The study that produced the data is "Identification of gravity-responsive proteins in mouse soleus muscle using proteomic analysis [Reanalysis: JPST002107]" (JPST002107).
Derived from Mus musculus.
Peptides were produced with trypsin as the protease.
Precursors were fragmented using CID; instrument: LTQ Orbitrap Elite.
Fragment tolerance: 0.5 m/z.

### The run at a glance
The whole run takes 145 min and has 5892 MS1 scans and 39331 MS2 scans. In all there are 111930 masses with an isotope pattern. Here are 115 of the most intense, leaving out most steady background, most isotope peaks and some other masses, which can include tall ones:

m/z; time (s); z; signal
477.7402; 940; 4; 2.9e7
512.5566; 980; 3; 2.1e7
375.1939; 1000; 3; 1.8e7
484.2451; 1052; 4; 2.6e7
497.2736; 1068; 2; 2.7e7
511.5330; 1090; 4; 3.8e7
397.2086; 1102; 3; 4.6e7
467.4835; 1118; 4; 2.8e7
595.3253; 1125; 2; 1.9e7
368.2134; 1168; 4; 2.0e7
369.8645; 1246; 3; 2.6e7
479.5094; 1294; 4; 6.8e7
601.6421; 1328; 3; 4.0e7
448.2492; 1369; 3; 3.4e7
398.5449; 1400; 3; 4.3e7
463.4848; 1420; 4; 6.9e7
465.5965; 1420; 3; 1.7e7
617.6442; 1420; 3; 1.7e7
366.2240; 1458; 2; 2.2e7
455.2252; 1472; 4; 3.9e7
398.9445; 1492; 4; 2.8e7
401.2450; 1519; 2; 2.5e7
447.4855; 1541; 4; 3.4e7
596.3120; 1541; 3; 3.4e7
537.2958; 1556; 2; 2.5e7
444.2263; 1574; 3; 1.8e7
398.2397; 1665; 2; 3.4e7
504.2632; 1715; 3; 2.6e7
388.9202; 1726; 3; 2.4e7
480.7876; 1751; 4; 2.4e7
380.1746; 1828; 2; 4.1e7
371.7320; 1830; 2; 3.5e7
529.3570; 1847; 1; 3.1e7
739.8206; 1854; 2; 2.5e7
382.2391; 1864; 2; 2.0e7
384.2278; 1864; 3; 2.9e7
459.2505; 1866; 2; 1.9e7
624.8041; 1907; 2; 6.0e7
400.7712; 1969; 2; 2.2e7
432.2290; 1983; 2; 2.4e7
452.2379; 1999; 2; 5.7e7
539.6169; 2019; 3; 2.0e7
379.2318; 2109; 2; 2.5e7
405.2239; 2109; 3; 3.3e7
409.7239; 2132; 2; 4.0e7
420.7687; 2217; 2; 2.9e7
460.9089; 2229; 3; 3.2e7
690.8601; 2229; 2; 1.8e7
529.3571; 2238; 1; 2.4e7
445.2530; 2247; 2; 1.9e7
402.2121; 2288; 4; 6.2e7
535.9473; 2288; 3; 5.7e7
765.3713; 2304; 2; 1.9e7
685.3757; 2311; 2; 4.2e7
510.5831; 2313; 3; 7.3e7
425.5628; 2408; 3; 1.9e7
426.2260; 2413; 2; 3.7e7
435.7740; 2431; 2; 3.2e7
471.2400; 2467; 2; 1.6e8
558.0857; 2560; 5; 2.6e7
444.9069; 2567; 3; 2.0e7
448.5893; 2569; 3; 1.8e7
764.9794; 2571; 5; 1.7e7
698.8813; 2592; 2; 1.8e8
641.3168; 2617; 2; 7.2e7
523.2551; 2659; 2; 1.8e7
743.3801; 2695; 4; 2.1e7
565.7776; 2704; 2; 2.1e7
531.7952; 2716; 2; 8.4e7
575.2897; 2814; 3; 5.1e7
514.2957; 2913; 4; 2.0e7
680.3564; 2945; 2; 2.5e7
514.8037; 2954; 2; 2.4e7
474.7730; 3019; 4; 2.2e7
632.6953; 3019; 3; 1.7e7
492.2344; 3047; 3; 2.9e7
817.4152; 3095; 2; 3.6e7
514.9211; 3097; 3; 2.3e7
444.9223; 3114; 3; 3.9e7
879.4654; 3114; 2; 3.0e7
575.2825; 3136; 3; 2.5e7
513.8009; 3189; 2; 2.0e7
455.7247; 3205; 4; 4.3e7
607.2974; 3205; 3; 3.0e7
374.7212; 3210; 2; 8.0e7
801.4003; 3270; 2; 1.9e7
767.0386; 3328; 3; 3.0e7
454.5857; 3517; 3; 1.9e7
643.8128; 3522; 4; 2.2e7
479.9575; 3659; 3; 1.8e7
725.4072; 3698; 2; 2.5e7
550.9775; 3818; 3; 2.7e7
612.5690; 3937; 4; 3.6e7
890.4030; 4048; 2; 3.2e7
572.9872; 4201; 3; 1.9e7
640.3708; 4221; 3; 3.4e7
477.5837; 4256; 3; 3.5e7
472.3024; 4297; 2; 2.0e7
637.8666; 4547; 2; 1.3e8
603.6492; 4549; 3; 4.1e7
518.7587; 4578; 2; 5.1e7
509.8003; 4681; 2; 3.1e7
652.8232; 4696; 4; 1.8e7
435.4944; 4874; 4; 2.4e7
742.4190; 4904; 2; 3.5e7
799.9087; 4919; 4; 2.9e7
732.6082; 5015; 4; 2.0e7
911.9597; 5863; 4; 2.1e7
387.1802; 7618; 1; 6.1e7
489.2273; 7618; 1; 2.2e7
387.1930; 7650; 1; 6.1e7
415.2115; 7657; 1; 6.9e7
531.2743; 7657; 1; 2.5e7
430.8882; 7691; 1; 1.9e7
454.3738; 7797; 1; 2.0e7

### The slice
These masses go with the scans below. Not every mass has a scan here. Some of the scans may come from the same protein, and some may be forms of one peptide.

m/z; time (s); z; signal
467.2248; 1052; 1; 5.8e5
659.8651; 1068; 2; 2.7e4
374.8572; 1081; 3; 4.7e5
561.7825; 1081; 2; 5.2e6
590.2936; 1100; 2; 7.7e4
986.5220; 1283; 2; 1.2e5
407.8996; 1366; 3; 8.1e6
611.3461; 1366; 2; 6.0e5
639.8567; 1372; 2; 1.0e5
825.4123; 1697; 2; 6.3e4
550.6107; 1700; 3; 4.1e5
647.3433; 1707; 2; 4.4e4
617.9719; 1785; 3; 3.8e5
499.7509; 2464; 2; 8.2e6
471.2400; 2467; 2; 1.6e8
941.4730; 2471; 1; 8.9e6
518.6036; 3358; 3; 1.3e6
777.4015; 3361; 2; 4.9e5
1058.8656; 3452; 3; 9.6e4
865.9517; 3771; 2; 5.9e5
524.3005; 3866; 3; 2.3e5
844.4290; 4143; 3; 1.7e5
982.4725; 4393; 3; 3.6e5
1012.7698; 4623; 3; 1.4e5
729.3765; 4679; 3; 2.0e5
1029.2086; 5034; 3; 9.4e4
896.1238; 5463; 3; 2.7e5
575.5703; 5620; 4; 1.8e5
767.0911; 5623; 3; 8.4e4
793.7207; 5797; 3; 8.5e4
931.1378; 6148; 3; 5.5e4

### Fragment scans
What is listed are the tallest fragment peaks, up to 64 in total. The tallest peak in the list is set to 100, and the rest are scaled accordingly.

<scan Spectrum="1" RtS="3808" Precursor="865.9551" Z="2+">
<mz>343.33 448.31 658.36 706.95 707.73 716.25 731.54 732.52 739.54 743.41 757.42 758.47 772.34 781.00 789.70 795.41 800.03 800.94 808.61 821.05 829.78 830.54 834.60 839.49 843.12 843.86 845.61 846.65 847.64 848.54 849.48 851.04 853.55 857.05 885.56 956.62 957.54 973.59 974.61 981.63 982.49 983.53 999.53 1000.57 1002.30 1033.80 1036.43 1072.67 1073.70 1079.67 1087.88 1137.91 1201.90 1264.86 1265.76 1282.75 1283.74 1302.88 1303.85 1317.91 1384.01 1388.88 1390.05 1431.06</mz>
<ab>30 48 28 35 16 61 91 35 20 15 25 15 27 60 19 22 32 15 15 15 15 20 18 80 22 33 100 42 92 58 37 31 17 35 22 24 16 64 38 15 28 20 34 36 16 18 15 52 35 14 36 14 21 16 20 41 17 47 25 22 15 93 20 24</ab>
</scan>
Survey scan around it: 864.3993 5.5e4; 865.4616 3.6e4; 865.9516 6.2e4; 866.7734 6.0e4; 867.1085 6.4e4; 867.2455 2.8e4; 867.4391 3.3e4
Sequence: WLQTEVQNPSVTSKI selected as M+1 [strong]
Interpreted peaks: 448.31 -> y4 | 658.36 -> b5 | 716.25 -> y13^2 | 731.54 -> y7 | 732.52 -> y7+i | 739.54 -> b6-H2O | 757.42 -> b6 | 758.47 -> b6+i | 800.03 -> b14^2 | 845.61 -> y8 | 846.65 -> y8+i | 885.56 -> b7 | 956.62 -> y9-NH3 | 957.54 -> y9-NH3+i | 973.59 -> y9 | 974.61 -> y9+i | 981.63 -> b8-H2O | 982.49 -> b8-NH3 | 983.53 -> b8-NH3+i | 999.53 -> b8 | 1072.67 -> y10 | 1073.70 -> y10+i | 1079.67 -> b9-NH3 | 1265.76 -> b11-NH3 | 1282.75 -> b11 | 1283.74 -> b11+i | 1302.88 -> y12 | 1303.85 -> y12+i

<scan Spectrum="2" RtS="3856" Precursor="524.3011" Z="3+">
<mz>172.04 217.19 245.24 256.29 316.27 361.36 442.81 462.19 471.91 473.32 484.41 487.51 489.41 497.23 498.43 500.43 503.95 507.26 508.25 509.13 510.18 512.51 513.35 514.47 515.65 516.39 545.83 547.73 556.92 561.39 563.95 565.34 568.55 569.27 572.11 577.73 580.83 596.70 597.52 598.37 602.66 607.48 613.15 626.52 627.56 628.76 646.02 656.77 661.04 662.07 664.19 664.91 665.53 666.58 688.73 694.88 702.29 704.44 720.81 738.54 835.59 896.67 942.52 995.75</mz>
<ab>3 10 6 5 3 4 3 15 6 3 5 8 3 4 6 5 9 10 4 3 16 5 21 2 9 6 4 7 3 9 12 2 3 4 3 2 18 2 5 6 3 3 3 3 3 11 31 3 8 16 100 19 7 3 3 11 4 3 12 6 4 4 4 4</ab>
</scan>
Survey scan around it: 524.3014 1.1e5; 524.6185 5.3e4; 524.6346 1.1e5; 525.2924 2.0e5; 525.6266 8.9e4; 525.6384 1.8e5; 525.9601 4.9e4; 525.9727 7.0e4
Sequence: MIAEAIPELK(cam)ASIK [weak]; alternatively MIAEAIPE(cam)LKASIK [very weak]
Interpreted peaks (first sequence): 217.19 -> a2 | 245.24 -> b2 | 316.27 -> b3 | 471.91 -> y8^2 | 516.39 -> b5 | 563.95 -> y10^2 | 628.76 -> y11^2 | 664.19 -> y12^2 | 720.81 -> y13^2 | 942.52 -> y8

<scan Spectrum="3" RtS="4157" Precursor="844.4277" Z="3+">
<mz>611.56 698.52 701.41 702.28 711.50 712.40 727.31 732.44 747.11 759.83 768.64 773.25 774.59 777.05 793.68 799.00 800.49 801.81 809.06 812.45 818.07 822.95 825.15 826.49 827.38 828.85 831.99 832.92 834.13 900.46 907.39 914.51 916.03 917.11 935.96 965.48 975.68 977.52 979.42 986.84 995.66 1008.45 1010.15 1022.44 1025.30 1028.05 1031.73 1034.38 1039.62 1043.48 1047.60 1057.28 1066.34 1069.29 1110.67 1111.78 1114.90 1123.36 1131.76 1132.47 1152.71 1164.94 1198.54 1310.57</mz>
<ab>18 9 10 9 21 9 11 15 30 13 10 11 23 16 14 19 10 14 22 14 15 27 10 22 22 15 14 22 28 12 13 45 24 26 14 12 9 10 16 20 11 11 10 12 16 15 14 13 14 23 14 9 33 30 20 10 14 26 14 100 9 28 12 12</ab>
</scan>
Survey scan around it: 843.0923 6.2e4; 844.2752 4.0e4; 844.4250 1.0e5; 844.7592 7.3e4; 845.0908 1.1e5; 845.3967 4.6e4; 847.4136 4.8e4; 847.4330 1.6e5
Sequence: HMGLFDHAAKIEAAC(cam)FATIKDGK [strong]
Interpreted peaks: 611.56 -> b11^2 | 701.41 -> b6 | 711.50 -> b13^2 | 732.44 -> y7 | 747.11 -> b14^2 | 900.46 -> b16^2 | 916.03 -> y17^2 | 935.96 -> b17^2 | 1039.62 -> y9 | 1110.67 -> y10 | 1111.78 -> y10+i | 1132.47 -> y21^2 | 1310.57 -> y12

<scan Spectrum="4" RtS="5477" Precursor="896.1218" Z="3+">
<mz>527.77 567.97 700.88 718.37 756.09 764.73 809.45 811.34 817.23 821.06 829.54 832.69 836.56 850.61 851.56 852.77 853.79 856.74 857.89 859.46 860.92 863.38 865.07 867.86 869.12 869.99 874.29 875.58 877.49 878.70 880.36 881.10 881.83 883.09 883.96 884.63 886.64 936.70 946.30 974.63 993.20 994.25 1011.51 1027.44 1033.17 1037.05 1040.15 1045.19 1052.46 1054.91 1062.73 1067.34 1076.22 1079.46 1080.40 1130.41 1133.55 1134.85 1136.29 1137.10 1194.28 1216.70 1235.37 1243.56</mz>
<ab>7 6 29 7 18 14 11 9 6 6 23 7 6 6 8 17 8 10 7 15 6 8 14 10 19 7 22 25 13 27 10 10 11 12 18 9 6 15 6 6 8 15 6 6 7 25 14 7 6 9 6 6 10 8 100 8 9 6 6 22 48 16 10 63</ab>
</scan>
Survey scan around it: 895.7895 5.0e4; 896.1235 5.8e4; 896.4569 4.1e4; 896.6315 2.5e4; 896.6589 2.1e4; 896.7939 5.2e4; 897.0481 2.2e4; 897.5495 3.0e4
Sequence: TVVNISSLC(cam)ALQ(deam)PYKGWGLYC(cam)AGK [weak]
Interpreted peaks: 764.73 -> y13^2 | 829.54 -> b15-H2O^2 or y22^3 | 974.63 -> b9 | 1011.51 -> y9 | 1027.44 -> b10-H2O | 1037.05 -> y18^2 | 1045.19 -> b19^2 | 1080.40 -> y19^2 | 1137.10 -> y20^2 | 1194.28 -> y21^2 | 1243.56 -> y22^2

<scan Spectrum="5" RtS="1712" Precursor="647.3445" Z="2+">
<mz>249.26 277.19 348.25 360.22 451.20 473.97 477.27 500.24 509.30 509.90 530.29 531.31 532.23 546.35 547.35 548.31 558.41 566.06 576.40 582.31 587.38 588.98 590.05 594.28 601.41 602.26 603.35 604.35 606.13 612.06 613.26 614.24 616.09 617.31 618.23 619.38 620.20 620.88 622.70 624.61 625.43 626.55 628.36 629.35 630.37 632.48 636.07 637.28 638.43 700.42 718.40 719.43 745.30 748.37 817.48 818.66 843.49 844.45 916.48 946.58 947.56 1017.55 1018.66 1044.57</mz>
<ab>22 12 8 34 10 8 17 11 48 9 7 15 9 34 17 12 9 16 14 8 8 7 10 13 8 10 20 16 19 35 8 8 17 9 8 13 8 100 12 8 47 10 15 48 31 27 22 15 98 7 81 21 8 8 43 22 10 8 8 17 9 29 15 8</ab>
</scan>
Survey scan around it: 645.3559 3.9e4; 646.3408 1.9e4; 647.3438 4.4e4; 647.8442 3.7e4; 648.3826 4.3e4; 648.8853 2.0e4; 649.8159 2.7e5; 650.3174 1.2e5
Sequence: YLAEVATGEK(cam)R [moderate]
Interpreted peaks: 249.26 -> a2 | 277.19 -> b2 | 348.25 -> b3 | 360.22 -> y2 | 473.97 -> y8^2 | 477.27 -> b4 | 509.30 -> y9^2 | 546.35 -> y4 | 547.35 -> y4+i | 558.41 -> b5-H2O | 566.06 -> y10^2 | 576.40 -> b5 | 619.38 -> a6 | 629.35 -> b6-H2O | 638.43 -> p-H2O^2 | 700.42 -> y6-H2O | 718.40 -> y6 | 719.43 -> y6+i | 748.37 -> b7 | 817.48 -> y7 | 818.66 -> y7+i | 916.48 -> b9-H2O | 946.58 -> y8 | 947.56 -> y8+i | 1017.55 -> y9 | 1018.66 -> y9+i

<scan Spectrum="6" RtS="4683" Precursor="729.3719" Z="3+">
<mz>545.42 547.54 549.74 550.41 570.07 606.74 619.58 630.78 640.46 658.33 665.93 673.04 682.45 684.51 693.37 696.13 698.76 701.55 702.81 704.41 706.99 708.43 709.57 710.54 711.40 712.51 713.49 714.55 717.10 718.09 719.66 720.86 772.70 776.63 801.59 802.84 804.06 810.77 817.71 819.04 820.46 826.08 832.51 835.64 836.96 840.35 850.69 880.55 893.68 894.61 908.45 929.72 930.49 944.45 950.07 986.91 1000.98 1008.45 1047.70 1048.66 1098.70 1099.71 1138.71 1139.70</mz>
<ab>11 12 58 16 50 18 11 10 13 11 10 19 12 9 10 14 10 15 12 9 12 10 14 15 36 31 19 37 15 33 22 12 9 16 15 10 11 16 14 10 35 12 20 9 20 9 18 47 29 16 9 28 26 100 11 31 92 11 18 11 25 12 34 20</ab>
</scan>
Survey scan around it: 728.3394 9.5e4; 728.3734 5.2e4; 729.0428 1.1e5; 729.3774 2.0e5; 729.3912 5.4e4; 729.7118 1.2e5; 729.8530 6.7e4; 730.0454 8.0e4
Sequence: GKITFSQ(deam)WVPLMDESYRK [moderate]
Interpreted peaks: 570.07 -> y9^2 | 619.58 -> y10^2 | 682.45 -> y5 | 817.71 -> b14^2 | 820.46 -> y13^2 | 944.45 -> y15^2 | 1000.98 -> y16^2 | 1138.71 -> y9 | 1139.70 -> y9+i

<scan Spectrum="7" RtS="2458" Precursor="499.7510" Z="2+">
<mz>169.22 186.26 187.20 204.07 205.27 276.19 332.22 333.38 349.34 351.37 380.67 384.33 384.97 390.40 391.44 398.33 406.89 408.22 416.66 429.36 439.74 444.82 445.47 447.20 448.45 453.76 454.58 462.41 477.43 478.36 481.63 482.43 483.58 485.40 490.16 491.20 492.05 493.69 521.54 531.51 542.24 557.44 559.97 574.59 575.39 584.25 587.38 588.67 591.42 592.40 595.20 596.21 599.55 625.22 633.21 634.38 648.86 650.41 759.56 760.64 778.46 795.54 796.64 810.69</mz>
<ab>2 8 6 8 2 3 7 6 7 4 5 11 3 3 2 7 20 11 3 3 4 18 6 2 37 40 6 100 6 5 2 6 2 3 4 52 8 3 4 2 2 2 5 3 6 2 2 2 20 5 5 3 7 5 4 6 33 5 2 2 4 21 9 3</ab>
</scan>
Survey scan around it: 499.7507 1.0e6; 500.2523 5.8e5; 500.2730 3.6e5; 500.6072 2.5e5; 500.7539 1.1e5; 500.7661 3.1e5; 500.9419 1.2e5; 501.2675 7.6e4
Sequence: (cam)-YKELGFQG [weak]; alternatively YK(cam)ELGFQG [very weak]
Interpreted peaks (first sequence): 186.26 -> y2-H2O | 204.07 -> y2 | 332.22 -> b2-NH3 | 349.34 -> b2 | 351.37 -> y3 | 408.22 -> y4 | 462.41 -> b7^2 | 491.20 -> p-H2O^2 | 591.42 -> b4 | 592.40 -> b4+i | 650.41 -> y6 | 795.54 -> b6 | 796.64 -> b6+i

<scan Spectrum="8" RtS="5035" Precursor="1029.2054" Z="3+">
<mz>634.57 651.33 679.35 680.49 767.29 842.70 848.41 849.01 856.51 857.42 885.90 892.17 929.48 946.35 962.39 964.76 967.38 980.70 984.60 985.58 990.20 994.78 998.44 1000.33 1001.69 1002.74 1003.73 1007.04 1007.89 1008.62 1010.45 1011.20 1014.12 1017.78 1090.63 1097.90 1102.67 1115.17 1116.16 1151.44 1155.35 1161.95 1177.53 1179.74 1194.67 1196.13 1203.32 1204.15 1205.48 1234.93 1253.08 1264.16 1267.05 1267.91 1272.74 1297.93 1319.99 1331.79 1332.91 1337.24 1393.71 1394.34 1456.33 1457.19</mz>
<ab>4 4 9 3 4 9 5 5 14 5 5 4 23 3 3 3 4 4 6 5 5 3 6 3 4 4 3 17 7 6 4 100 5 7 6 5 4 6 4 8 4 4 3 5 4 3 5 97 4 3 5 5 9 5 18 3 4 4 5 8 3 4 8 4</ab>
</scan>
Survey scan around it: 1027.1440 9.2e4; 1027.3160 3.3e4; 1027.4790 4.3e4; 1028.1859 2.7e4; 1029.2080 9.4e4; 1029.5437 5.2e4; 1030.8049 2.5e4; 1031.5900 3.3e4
Sequence: WILEHPESAYNLVN(deam)SPHLKPAWVLDR [weak]; alternatively WILEHPESAYN(deam)LVNSPHLKPAWVLDR [very weak]
Interpreted peaks (first sequence): 679.35 -> b5 | 680.49 -> b5+i | 856.51 -> y7 | 857.42 -> y7+i | 929.48 -> y24^3 | 984.60 -> y8 | 1204.15 -> y21^2 | 1272.74 -> y22^2 | 1331.79 -> y11 | 1337.24 -> y23^2 | 1393.71 -> y24^2 | 1456.33 -> b25^2

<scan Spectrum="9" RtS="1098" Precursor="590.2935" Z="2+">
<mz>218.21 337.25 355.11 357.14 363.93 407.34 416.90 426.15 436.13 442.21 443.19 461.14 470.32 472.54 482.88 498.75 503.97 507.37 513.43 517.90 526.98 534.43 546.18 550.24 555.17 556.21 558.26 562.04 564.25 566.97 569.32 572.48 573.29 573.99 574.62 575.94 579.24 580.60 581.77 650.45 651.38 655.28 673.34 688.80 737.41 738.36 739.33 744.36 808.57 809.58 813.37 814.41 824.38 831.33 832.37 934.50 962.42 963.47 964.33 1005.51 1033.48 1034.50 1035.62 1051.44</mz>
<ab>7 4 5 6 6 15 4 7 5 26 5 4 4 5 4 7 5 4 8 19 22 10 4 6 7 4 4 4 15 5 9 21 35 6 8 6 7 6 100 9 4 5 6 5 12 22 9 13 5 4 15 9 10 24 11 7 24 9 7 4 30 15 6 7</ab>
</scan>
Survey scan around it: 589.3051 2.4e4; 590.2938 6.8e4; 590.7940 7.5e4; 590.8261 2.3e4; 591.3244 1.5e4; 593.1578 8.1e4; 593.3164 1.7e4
Sequence: (cam)-RLDSGSASMAK [weak]; alternatively RLD(cam)SGSASMAK [very weak]
Interpreted peaks (first sequence): 218.21 -> y2 | 436.13 -> y4 | 442.21 -> b3 | 443.19 -> b3+i | 507.37 -> y5 | 558.26 -> a5 | 569.32 -> b5-NH3 | 581.77 -> p-H2O^2 | 655.28 -> b6-H2O | 673.34 -> b6 | 738.36 -> y8 | 739.33 -> y8+i | 744.36 -> b7 | 813.37 -> b8-H2O | 831.33 -> b8 | 832.37 -> b8+i | 962.42 -> b9 | 963.47 -> b9+i | 1005.51 -> a10 | 1033.48 -> b10 | 1034.50 -> b10+i

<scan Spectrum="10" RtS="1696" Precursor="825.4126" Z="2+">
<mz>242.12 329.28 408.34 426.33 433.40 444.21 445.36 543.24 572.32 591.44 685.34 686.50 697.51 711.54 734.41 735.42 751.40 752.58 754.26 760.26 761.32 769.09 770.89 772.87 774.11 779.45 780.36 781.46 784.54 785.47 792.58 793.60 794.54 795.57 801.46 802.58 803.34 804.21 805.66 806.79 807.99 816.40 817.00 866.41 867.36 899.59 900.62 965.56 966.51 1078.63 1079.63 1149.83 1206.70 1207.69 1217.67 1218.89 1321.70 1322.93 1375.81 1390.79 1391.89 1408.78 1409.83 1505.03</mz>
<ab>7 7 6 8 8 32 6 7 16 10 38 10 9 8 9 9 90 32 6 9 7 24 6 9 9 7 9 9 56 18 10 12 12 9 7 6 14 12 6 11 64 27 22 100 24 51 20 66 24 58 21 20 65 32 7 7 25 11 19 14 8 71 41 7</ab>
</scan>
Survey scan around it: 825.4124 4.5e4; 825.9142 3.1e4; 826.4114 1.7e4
Sequence: LKSDGALVDC(cam)GTSAQK [very strong]
Interpreted peaks: 426.33 -> b4-H2O | 433.40 -> y4 | 444.21 -> b4 | 445.36 -> b4+i | 572.32 -> b6 | 591.44 -> y6 | 685.34 -> b7 | 686.50 -> b7+i | 734.41 -> y7-NH3 | 751.40 -> y7 | 752.58 -> y7+i | 769.09 -> y15^2 | 784.54 -> b8 | 785.47 -> b8+i | 816.40 -> p-H2O^2 | 866.41 -> y8 | 867.36 -> y8+i | 899.59 -> b9 | 900.62 -> b9+i | 965.56 -> y9 | 966.51 -> y9+i | 1078.63 -> y10 | 1079.63 -> y10+i | 1149.83 -> y11 | 1206.70 -> y12 | 1207.69 -> y12+i | 1217.67 -> b12 | 1321.70 -> y13 | 1375.81 -> b14 | 1390.79 -> y14-H2O | 1391.89 -> y14-H2O+i | 1408.78 -> y14 | 1409.83 -> y14+i

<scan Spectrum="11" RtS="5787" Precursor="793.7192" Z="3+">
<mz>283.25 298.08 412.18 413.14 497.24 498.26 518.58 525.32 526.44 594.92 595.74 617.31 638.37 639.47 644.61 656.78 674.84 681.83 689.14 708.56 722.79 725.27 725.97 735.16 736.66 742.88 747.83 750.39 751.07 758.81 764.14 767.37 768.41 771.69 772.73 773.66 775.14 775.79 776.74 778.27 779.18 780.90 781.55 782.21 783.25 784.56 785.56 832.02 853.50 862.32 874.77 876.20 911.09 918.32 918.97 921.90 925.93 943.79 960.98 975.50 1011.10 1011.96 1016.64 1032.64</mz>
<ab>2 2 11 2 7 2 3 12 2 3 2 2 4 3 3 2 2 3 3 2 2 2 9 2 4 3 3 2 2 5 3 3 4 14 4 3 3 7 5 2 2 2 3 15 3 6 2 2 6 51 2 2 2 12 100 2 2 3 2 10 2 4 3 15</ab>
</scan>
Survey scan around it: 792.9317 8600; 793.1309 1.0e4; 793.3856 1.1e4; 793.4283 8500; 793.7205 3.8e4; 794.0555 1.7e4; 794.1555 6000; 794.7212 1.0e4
Sequence: EWNILC(cam)ITDVVYN(deam)HTATNSK [weak]; alternatively EWNILC(cam)ITDVVYNHTATN(deam)SK [very weak]; alternatively EWNILC(cam)ITDVVYNHTATNSK selected as M+1 [very weak]
Interpreted peaks (first sequence): 298.08 -> b2-H2O | 412.18 -> b3-H2O | 525.32 -> b4-H2O | 526.44 -> b4-H2O+i | 638.37 -> b5-H2O | 725.97 -> y13^2 | 782.21 -> y14^2 | 862.32 -> y15^2 | 918.97 -> y16^2 | 975.50 -> y17^2 | 1032.64 -> y18^2

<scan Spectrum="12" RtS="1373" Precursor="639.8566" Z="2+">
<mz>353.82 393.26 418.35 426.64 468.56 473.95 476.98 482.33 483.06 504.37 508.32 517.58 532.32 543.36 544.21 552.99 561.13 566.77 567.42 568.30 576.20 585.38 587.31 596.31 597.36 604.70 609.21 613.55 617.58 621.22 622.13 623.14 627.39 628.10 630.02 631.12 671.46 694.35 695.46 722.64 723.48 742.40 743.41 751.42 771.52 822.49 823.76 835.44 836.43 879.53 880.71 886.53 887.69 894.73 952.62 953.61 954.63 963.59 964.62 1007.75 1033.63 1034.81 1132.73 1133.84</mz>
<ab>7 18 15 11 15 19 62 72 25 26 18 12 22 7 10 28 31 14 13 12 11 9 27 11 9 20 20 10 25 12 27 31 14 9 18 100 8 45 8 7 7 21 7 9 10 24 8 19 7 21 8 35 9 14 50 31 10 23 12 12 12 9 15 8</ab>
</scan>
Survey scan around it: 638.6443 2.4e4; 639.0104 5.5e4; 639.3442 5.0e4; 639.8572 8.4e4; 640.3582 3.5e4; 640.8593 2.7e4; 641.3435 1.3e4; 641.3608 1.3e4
Sequence: ASIK(cam)KGEDFVK [very weak]; alternatively ASIKK(cam)GEDFVK [very weak]
Interpreted peaks (first sequence): 393.26 -> y3 | 504.37 -> y8^2 | 508.32 -> y4 | 561.13 -> y9^2 | 567.42 -> b5-H2O | 585.38 -> b5 | 631.12 -> p-H2O^2 | 694.35 -> y6 | 695.46 -> y6+i | 771.52 -> b7 | 822.49 -> y7 | 886.53 -> b8 | 887.69 -> b8+i | 1007.75 -> y8 | 1033.63 -> b9 | 1034.81 -> b9+i | 1132.73 -> b10 | 1133.84 -> b10+i

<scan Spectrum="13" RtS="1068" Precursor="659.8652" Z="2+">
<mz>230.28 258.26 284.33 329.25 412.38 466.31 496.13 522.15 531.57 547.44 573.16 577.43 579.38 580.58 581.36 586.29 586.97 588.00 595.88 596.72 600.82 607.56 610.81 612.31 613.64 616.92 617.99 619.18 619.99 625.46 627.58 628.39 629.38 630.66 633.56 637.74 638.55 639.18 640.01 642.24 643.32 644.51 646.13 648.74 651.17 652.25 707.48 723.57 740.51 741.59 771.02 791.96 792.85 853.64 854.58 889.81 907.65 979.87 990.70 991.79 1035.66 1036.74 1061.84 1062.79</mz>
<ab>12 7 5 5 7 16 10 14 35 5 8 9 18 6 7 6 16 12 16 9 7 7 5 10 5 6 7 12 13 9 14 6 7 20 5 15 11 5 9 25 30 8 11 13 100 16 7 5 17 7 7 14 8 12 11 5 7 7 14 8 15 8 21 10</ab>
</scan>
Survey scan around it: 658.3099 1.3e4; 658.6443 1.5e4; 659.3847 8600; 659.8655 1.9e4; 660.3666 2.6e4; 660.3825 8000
Sequence: (cam)-TVAHIQTVQHK [moderate]
Interpreted peaks: 230.28 -> a2 | 258.26 -> b2 | 284.33 -> y2 | 329.25 -> b3 | 412.38 -> y3 | 466.31 -> b4 | 496.13 -> y8^2 | 531.57 -> y9^2 | 579.38 -> b5 | 580.58 -> b5+i | 586.97 -> b10^2 | 612.31 -> y5 | 651.17 -> p-H2O^2 | 707.48 -> b6 | 723.57 -> y6-NH3 | 740.51 -> y6 | 741.59 -> y6+i | 853.64 -> y7 | 907.65 -> b8 | 990.70 -> y8 | 991.79 -> y8+i | 1035.66 -> b9 | 1036.74 -> b9+i

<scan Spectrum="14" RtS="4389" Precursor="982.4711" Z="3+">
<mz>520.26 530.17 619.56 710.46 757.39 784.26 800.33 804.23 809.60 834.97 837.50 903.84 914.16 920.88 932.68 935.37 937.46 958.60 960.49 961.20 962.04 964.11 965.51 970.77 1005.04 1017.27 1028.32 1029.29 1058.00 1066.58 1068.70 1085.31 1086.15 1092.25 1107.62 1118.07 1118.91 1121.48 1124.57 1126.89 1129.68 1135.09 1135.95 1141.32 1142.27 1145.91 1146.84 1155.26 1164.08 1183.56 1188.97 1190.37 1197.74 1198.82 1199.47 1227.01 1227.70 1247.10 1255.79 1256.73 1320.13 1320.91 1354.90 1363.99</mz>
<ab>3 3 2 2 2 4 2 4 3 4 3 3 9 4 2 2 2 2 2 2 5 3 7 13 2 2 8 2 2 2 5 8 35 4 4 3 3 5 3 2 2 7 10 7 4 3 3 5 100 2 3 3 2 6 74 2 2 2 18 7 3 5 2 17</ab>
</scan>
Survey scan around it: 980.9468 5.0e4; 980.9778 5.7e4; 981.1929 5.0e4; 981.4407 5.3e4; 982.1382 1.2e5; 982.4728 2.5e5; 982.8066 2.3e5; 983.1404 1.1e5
Sequence: FASEIAGVDDLGTTGRGNDMQVGTYIEK selected as M+1 [moderate]; alternatively FASEIAGVDDLGTTGRGN(deam)DMQVGTYIEK [very weak]
Interpreted peaks (first sequence): 710.46 -> y6 | 834.97 -> y15^2 | 914.16 -> y17^2 | 937.46 -> y8 | 970.77 -> y18^2 | 1118.07 -> b22^2 | 1135.09 -> y21^2 | 1183.56 -> y10 | 1199.47 -> y23^2 | 1255.79 -> y24^2 | 1320.13 -> y25^2 | 1363.99 -> y26^2

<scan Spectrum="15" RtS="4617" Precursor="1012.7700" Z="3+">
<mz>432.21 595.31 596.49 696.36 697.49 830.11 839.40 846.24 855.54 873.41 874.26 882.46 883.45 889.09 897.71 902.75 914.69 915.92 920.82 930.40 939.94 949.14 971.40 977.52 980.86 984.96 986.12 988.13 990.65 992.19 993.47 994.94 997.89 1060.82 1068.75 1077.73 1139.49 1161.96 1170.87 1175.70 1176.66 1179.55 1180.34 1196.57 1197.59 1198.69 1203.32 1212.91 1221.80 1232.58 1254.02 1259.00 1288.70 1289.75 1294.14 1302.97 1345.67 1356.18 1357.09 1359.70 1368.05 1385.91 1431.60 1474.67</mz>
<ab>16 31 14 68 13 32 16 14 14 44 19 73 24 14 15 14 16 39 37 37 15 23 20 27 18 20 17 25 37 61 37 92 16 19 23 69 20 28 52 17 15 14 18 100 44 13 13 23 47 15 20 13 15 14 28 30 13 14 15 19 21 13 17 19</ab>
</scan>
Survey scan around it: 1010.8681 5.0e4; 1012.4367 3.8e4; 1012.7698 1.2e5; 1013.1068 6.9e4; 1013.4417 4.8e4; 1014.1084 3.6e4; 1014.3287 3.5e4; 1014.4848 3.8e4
Sequence: LDWDDRTTN(deam)DLEDSYGQEWTYEQR [very weak]; alternatively LDWDDRTTNDLEDSYGQ(deam)EWTYEQR [very weak]; alternatively LDWDDRTTNDLEDSYGQEWTYEQR selected as M+1 [very weak]; alternatively LDWDDR(cit)TTNDLEDSYGQEWTYEQR [very weak]
Interpreted peaks (first sequence): 432.21 -> y3 | 595.31 -> y4 | 596.49 -> y4+i | 696.36 -> y5 | 697.49 -> y5+i | 839.40 -> b14^2 | 846.24 -> y13^2 | 882.46 -> y6 | 883.45 -> y6+i | 902.75 -> y14^2 | 920.82 -> b15^2 | 1077.73 -> b18^2 | 1139.49 -> y8 | 1161.96 -> b19-H2O^2 | 1170.87 -> b19^2 | 1179.55 -> y9-NH3 | 1196.57 -> y9 | 1197.59 -> y9+i | 1221.80 -> b20^2 | 1254.02 -> y20^2 | 1294.14 -> b21-H2O^2 | 1302.97 -> b21^2 | 1359.70 -> y10 | 1368.05 -> b22^2 | 1431.60 -> b23^2

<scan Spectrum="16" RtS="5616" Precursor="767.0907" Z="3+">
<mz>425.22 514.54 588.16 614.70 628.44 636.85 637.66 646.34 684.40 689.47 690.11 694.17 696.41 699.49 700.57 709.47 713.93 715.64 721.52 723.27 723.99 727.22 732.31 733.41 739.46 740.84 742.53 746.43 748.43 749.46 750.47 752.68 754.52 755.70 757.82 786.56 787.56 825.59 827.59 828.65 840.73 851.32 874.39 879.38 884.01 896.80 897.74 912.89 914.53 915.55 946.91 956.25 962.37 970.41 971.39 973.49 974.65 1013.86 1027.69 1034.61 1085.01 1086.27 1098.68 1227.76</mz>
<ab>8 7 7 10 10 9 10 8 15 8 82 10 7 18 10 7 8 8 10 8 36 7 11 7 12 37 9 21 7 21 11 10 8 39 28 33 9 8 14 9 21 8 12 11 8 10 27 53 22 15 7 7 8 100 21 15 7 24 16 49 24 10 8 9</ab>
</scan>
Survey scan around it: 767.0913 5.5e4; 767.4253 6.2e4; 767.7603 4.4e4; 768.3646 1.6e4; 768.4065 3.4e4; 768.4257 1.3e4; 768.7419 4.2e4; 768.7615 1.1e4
Sequence: MTKDGLLDVVEALQSPLVDKK [very strong]
Interpreted peaks: 614.70 -> y11^2 | 636.85 -> b12^2 | 646.34 -> b6 | 690.11 -> y19^3 | 699.49 -> y6 | 700.57 -> y6+i | 748.43 -> b14-H2O^2 | 786.56 -> y7 | 787.56 -> y7+i | 827.59 -> y15^2 | 874.39 -> b8 | 884.01 -> y16^2 | 912.89 -> y17^2 | 914.53 -> y8 | 915.55 -> y8+i | 970.41 -> y18^2 | 973.49 -> b9 | 974.65 -> b9+i | 1027.69 -> y9 | 1098.68 -> y10 | 1227.76 -> y11

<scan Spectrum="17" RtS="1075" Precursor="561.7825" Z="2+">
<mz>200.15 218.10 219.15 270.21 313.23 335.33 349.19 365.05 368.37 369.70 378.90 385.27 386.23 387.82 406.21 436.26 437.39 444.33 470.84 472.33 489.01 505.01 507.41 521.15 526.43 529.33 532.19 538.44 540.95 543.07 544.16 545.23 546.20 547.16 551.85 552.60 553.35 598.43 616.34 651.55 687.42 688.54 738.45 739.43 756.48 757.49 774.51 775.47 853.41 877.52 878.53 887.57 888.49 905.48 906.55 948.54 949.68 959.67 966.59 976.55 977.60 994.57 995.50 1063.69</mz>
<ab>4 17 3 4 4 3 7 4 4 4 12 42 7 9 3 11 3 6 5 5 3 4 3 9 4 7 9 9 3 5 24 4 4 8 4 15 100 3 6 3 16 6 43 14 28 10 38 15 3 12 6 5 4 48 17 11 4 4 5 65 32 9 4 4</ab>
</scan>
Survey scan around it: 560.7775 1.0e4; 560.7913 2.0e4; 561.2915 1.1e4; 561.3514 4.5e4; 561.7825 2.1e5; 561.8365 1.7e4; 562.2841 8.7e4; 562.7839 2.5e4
Sequence: RLDSGSASMAK [very strong]
Interpreted peaks: 200.15 -> y2-H2O | 218.10 -> y2 | 270.21 -> b2 | 349.19 -> y3 | 368.37 -> b3-NH3 | 369.70 -> y8^2 | 385.27 -> b3 | 386.23 -> b3+i | 387.82 -> b8^2 | 436.26 -> y4 | 437.39 -> y4+i | 444.33 -> a4 | 472.33 -> b4 | 507.41 -> y5 | 529.33 -> b5 | 552.60 -> p-H2O^2 | 598.43 -> b6-H2O | 616.34 -> b6 | 687.42 -> b7 | 688.54 -> b7+i | 738.45 -> y8 | 739.43 -> y8+i | 756.48 -> b8-H2O | 757.49 -> b8-H2O+i | 774.51 -> b8 | 775.47 -> b8+i | 853.41 -> y9 | 877.52 -> a9 | 887.57 -> b9-H2O | 905.48 -> b9 | 906.55 -> b9+i | 948.54 -> y10-H2O or a10 | 966.59 -> y10 | 976.55 -> b10 | 977.60 -> b10+i

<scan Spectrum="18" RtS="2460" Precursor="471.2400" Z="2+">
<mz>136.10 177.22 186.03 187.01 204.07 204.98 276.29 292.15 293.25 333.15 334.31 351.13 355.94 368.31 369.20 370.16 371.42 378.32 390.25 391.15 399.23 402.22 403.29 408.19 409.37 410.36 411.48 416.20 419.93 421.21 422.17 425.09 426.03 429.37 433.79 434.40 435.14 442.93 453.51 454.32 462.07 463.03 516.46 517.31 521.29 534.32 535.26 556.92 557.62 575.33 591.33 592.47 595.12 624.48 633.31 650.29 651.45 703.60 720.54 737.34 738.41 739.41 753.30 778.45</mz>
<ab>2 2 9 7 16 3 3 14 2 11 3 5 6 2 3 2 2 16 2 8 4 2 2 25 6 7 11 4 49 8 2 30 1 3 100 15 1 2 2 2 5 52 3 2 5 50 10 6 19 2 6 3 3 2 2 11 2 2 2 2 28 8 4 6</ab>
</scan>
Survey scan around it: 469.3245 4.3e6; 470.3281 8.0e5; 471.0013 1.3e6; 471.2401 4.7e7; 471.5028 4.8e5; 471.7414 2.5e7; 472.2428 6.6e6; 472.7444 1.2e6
Sequence: YKELGFQG [very strong]
Interpreted peaks: 186.03 -> y2-H2O | 204.07 -> y2 | 292.15 -> b2 | 333.15 -> y3-H2O | 351.13 -> y3 | 391.15 -> y4-NH3 | 408.19 -> y4 | 409.37 -> y4+i | 421.21 -> b3 | 422.17 -> b3+i | 433.79 -> b7^2 | 521.29 -> y5 | 534.32 -> b4 | 535.26 -> b4+i | 591.33 -> b5 | 592.47 -> b5+i | 633.31 -> y6-NH3 | 650.29 -> y6 | 651.45 -> y6+i | 738.41 -> b6 | 739.41 -> b6+i | 778.45 -> y7

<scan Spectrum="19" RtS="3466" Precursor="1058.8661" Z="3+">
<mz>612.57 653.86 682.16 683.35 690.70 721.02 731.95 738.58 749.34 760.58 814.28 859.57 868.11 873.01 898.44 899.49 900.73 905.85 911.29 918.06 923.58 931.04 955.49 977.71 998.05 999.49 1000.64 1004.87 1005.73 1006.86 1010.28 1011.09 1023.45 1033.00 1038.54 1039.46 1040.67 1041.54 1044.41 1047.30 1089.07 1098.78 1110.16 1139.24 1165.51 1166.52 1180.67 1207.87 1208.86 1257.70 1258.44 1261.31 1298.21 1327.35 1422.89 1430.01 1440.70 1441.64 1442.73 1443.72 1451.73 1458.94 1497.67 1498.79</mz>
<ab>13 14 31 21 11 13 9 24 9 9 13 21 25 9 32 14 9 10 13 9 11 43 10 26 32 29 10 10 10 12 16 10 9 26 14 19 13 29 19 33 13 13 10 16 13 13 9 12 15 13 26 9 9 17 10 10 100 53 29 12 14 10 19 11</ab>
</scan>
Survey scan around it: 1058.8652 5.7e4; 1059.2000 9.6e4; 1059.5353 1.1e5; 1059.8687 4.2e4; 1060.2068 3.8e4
Sequence: no reliable match

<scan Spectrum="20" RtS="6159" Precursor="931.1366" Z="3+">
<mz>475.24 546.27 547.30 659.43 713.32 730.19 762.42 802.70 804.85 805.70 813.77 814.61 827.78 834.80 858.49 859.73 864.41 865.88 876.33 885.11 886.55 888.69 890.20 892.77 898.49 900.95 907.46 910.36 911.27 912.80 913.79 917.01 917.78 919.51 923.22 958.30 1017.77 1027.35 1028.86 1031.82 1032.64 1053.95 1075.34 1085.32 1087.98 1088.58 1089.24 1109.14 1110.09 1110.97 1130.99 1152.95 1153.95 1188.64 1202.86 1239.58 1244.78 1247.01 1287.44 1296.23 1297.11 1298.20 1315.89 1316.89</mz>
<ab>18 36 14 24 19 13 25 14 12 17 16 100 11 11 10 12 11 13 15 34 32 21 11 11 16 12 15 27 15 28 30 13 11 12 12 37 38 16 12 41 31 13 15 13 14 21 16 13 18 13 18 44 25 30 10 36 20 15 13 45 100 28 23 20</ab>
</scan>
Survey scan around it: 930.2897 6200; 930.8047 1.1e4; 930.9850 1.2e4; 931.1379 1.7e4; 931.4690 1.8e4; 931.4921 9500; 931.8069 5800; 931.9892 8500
Sequence: AQDTAELFFEDVRLPANALLGEENK selected as M+1 [very weak]; alternatively AQDTAELFFEDVRLPAN(deam)ALLGEENK [very weak]
Interpreted peaks (first sequence): 876.33 -> b8 | 958.30 -> y17^2 | 1031.82 -> y18^2 | 1087.98 -> y19^2 | 1152.95 -> y20^2 | 1296.23 -> y23^2

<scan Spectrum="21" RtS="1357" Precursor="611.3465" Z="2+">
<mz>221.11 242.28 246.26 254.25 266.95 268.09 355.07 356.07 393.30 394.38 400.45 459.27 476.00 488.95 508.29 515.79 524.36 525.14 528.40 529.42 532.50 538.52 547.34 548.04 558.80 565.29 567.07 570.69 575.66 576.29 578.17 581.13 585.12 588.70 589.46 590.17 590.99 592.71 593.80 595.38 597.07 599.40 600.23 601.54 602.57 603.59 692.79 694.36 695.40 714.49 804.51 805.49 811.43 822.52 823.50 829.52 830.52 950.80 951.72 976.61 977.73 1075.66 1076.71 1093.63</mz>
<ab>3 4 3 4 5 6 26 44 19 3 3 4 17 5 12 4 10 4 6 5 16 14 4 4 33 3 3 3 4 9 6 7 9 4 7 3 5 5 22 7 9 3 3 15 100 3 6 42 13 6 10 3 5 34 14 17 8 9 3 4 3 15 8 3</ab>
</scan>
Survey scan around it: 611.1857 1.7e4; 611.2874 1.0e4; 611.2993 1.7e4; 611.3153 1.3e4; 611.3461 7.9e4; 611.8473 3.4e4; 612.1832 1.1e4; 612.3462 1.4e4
Sequence: ASIKKGEDFVK [very strong]
Interpreted peaks: 246.26 -> y2 | 254.25 -> b3-H2O | 393.30 -> y3 | 394.38 -> y3+i | 400.45 -> b4 | 476.00 -> y8^2 | 508.29 -> y4 | 528.40 -> b5 | 532.50 -> y9^2 | 538.52 -> b10^2 | 602.57 -> p-H2O^2 | 694.36 -> y6 | 695.40 -> y6+i | 714.49 -> b7 | 804.51 -> y7-H2O | 811.43 -> b8-H2O | 822.52 -> y7 | 823.50 -> y7+i | 829.52 -> b8 | 830.52 -> b8+i | 976.61 -> b9 | 977.73 -> b9+i | 1075.66 -> b10 | 1076.71 -> b10+i

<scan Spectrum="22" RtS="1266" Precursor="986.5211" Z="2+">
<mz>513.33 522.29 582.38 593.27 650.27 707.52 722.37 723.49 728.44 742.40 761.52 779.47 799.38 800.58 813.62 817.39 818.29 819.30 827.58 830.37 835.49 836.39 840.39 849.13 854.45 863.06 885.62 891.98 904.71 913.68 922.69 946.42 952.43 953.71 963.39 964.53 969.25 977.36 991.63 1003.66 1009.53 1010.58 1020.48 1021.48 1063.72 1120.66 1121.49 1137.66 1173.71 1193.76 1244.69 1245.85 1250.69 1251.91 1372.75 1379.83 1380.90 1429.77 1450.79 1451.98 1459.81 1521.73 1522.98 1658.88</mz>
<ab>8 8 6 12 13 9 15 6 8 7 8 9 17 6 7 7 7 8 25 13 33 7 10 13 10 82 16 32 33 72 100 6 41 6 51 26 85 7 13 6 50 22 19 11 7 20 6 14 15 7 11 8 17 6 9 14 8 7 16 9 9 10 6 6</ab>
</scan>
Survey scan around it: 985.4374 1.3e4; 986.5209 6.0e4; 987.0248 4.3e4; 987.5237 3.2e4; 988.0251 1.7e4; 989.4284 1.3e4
Sequence: KGQHAAEIQPLAQSH(cam)ATK [strong]
Interpreted peaks: 513.33 -> y4 | 522.29 -> b5 | 582.38 -> y5-H2O | 593.27 -> b6 | 722.37 -> b7 | 723.49 -> b7+i | 728.44 -> y6 | 761.52 -> y14^2 | 799.38 -> y7 | 800.58 -> y7+i | 817.39 -> b8-H2O | 827.58 -> b15^2 | 835.49 -> b8 | 836.39 -> b8+i | 863.06 -> b16^2 | 913.68 -> b17^2 or y17-H2O^2 | 922.69 -> y17^2 | 946.42 -> b9-NH3 | 963.39 -> b9 | 964.53 -> b9+i | 991.63 -> y9-H2O | 1009.53 -> y9 | 1010.58 -> y9+i | 1120.66 -> y10-NH3 | 1121.49 -> y10-NH3+i | 1137.66 -> y10 | 1173.71 -> b11 | 1244.69 -> b12 | 1245.85 -> b12+i | 1250.69 -> y11 | 1372.75 -> b13 | 1379.83 -> y12 | 1380.90 -> y12+i | 1450.79 -> y13 | 1451.98 -> y13+i | 1459.81 -> b14 | 1521.73 -> y14 | 1658.88 -> y15

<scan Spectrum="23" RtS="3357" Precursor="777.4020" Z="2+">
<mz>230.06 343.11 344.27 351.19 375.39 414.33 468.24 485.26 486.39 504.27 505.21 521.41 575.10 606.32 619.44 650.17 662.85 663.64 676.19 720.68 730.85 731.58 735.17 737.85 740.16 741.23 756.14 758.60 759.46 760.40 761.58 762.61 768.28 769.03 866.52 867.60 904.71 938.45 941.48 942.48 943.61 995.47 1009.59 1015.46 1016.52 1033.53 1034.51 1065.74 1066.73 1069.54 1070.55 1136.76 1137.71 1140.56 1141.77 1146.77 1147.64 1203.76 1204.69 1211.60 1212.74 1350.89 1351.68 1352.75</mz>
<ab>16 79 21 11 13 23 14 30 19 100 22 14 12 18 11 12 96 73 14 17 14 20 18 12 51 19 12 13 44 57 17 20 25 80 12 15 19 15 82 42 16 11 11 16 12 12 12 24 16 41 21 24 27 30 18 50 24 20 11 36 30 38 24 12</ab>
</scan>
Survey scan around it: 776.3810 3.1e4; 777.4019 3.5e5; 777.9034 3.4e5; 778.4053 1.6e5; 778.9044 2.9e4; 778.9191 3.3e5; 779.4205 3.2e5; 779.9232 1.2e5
Compared with scan 18, this peptide measures about 612.32 Da heavier. Shared peaks include scan 18's y3, y5 and y6. Moved by the same mass, divided by the ion's charge: that scan's b3 to 1033.53 (b9 here), b4 to 1146.77 (b10 here), b5 to 1203.76 (b11 here), b6 to 1350.89 (b12 here), b7^2 to 740.16 (b13^2 here).
Sequence: NDIAAKYKELGFQG [very strong]
Interpreted peaks: 230.06 -> b2 | 343.11 -> b3 | 351.19 -> y3 | 414.33 -> b4 | 468.24 -> b5-NH3 | 485.26 -> b5 | 504.27 -> y5-NH3 | 505.21 -> y5-NH3+i | 521.41 -> y5 | 606.32 -> y11^2 | 650.17 -> y6 | 662.85 -> y12^2 | 720.68 -> y13^2 | 740.16 -> b13^2 | 768.28 -> p-H2O^2 | 941.48 -> y8 | 942.48 -> y8+i | 1015.46 -> b9-H2O | 1033.53 -> b9 | 1069.54 -> y9 | 1070.55 -> y9+i | 1140.56 -> y10 | 1146.77 -> b10 | 1147.64 -> b10+i | 1203.76 -> b11 | 1204.69 -> b11+i | 1211.60 -> y11 | 1212.74 -> y11+i | 1350.89 -> b12

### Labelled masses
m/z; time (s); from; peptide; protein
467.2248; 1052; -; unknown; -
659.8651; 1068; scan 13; (cam)-TVAHIQTVQHK (uncertain); Acadl, if the peptide is right
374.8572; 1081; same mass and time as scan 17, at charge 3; RLDSGSASMAK; Acadl
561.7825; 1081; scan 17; RLDSGSASMAK; Acadl
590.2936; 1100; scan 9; (cam)-RLDSGSASMAK (only a guess); Acadl, if the peptide is right
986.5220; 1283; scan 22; KGQHAAEIQPLAQSH(cam)ATK; Mb
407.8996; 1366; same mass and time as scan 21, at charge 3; ASIKKGEDFVK; Mdh2
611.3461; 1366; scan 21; ASIKKGEDFVK; Mdh2
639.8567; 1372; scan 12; ASIK(cam)KGEDFVK (only a guess); Mdh2, if the peptide is right
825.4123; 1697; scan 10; LKSDGALVDC(cam)GTSAQK; Spr
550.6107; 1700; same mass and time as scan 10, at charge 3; LKSDGALVDC(cam)GTSAQK; Spr
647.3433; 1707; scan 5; YLAEVATGEK(cam)R (uncertain); Ywhag, if the peptide is right
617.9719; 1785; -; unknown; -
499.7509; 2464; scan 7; (cam)-YKELGFQG (uncertain); Mb, if the peptide is right
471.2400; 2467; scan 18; YKELGFQG; Mb
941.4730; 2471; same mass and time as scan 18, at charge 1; YKELGFQG; Mb
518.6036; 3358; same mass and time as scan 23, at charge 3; NDIAAKYKELGFQG; Mb
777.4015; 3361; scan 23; NDIAAKYKELGFQG; Mb
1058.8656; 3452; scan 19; unknown; -
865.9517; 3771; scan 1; WLQTEVQNPSVTSKI selected as M+1; Ephx2
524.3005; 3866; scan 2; MIAEAIPELK(cam)ASIK (only a guess); Mdh2, if the peptide is right
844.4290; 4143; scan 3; HMGLFDHAAKIEAAC(cam)FATIKDGK; Idh3a
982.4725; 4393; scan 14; FASEIAGVDDLGTTGRGNDMQVGTYIEK selected as M+1 (uncertain); Ndufs1, if the peptide is right
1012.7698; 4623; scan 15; LDWDDRTTN(deam)DLEDSYGQEWTYEQR (only a guess); Atp1a2, if the peptide is right
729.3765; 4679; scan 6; GKITFSQ(deam)WVPLMDESYRK (uncertain); Ephx2, if the peptide is right
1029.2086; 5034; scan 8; WILEHPESAYNLVN(deam)SPHLKPAWVLDR (only a guess); Agl, if the peptide is right
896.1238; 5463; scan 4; TVVNISSLC(cam)ALQ(deam)PYKGWGLYC(cam)AGK (uncertain); Spr, if the peptide is right
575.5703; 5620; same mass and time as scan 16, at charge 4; MTKDGLLDVVEALQSPLVDKK; Acot2
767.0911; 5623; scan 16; MTKDGLLDVVEALQSPLVDKK; Acot2
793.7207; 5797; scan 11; EWNILC(cam)ITDVVYN(deam)HTATNSK (only a guess); Agl, if the peptide is right
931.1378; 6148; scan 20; AQDTAELFFEDVRLPANALLGEENK selected as M+1 (only a guess); Acadl, if the peptide is right

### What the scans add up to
- Scans 18, 22 and 23: 3 peptides of Myoglobin (Mb, P04247). These scans cover residues 80-97 and 141-154 of its 154 residues. Scan 7 may belong here too.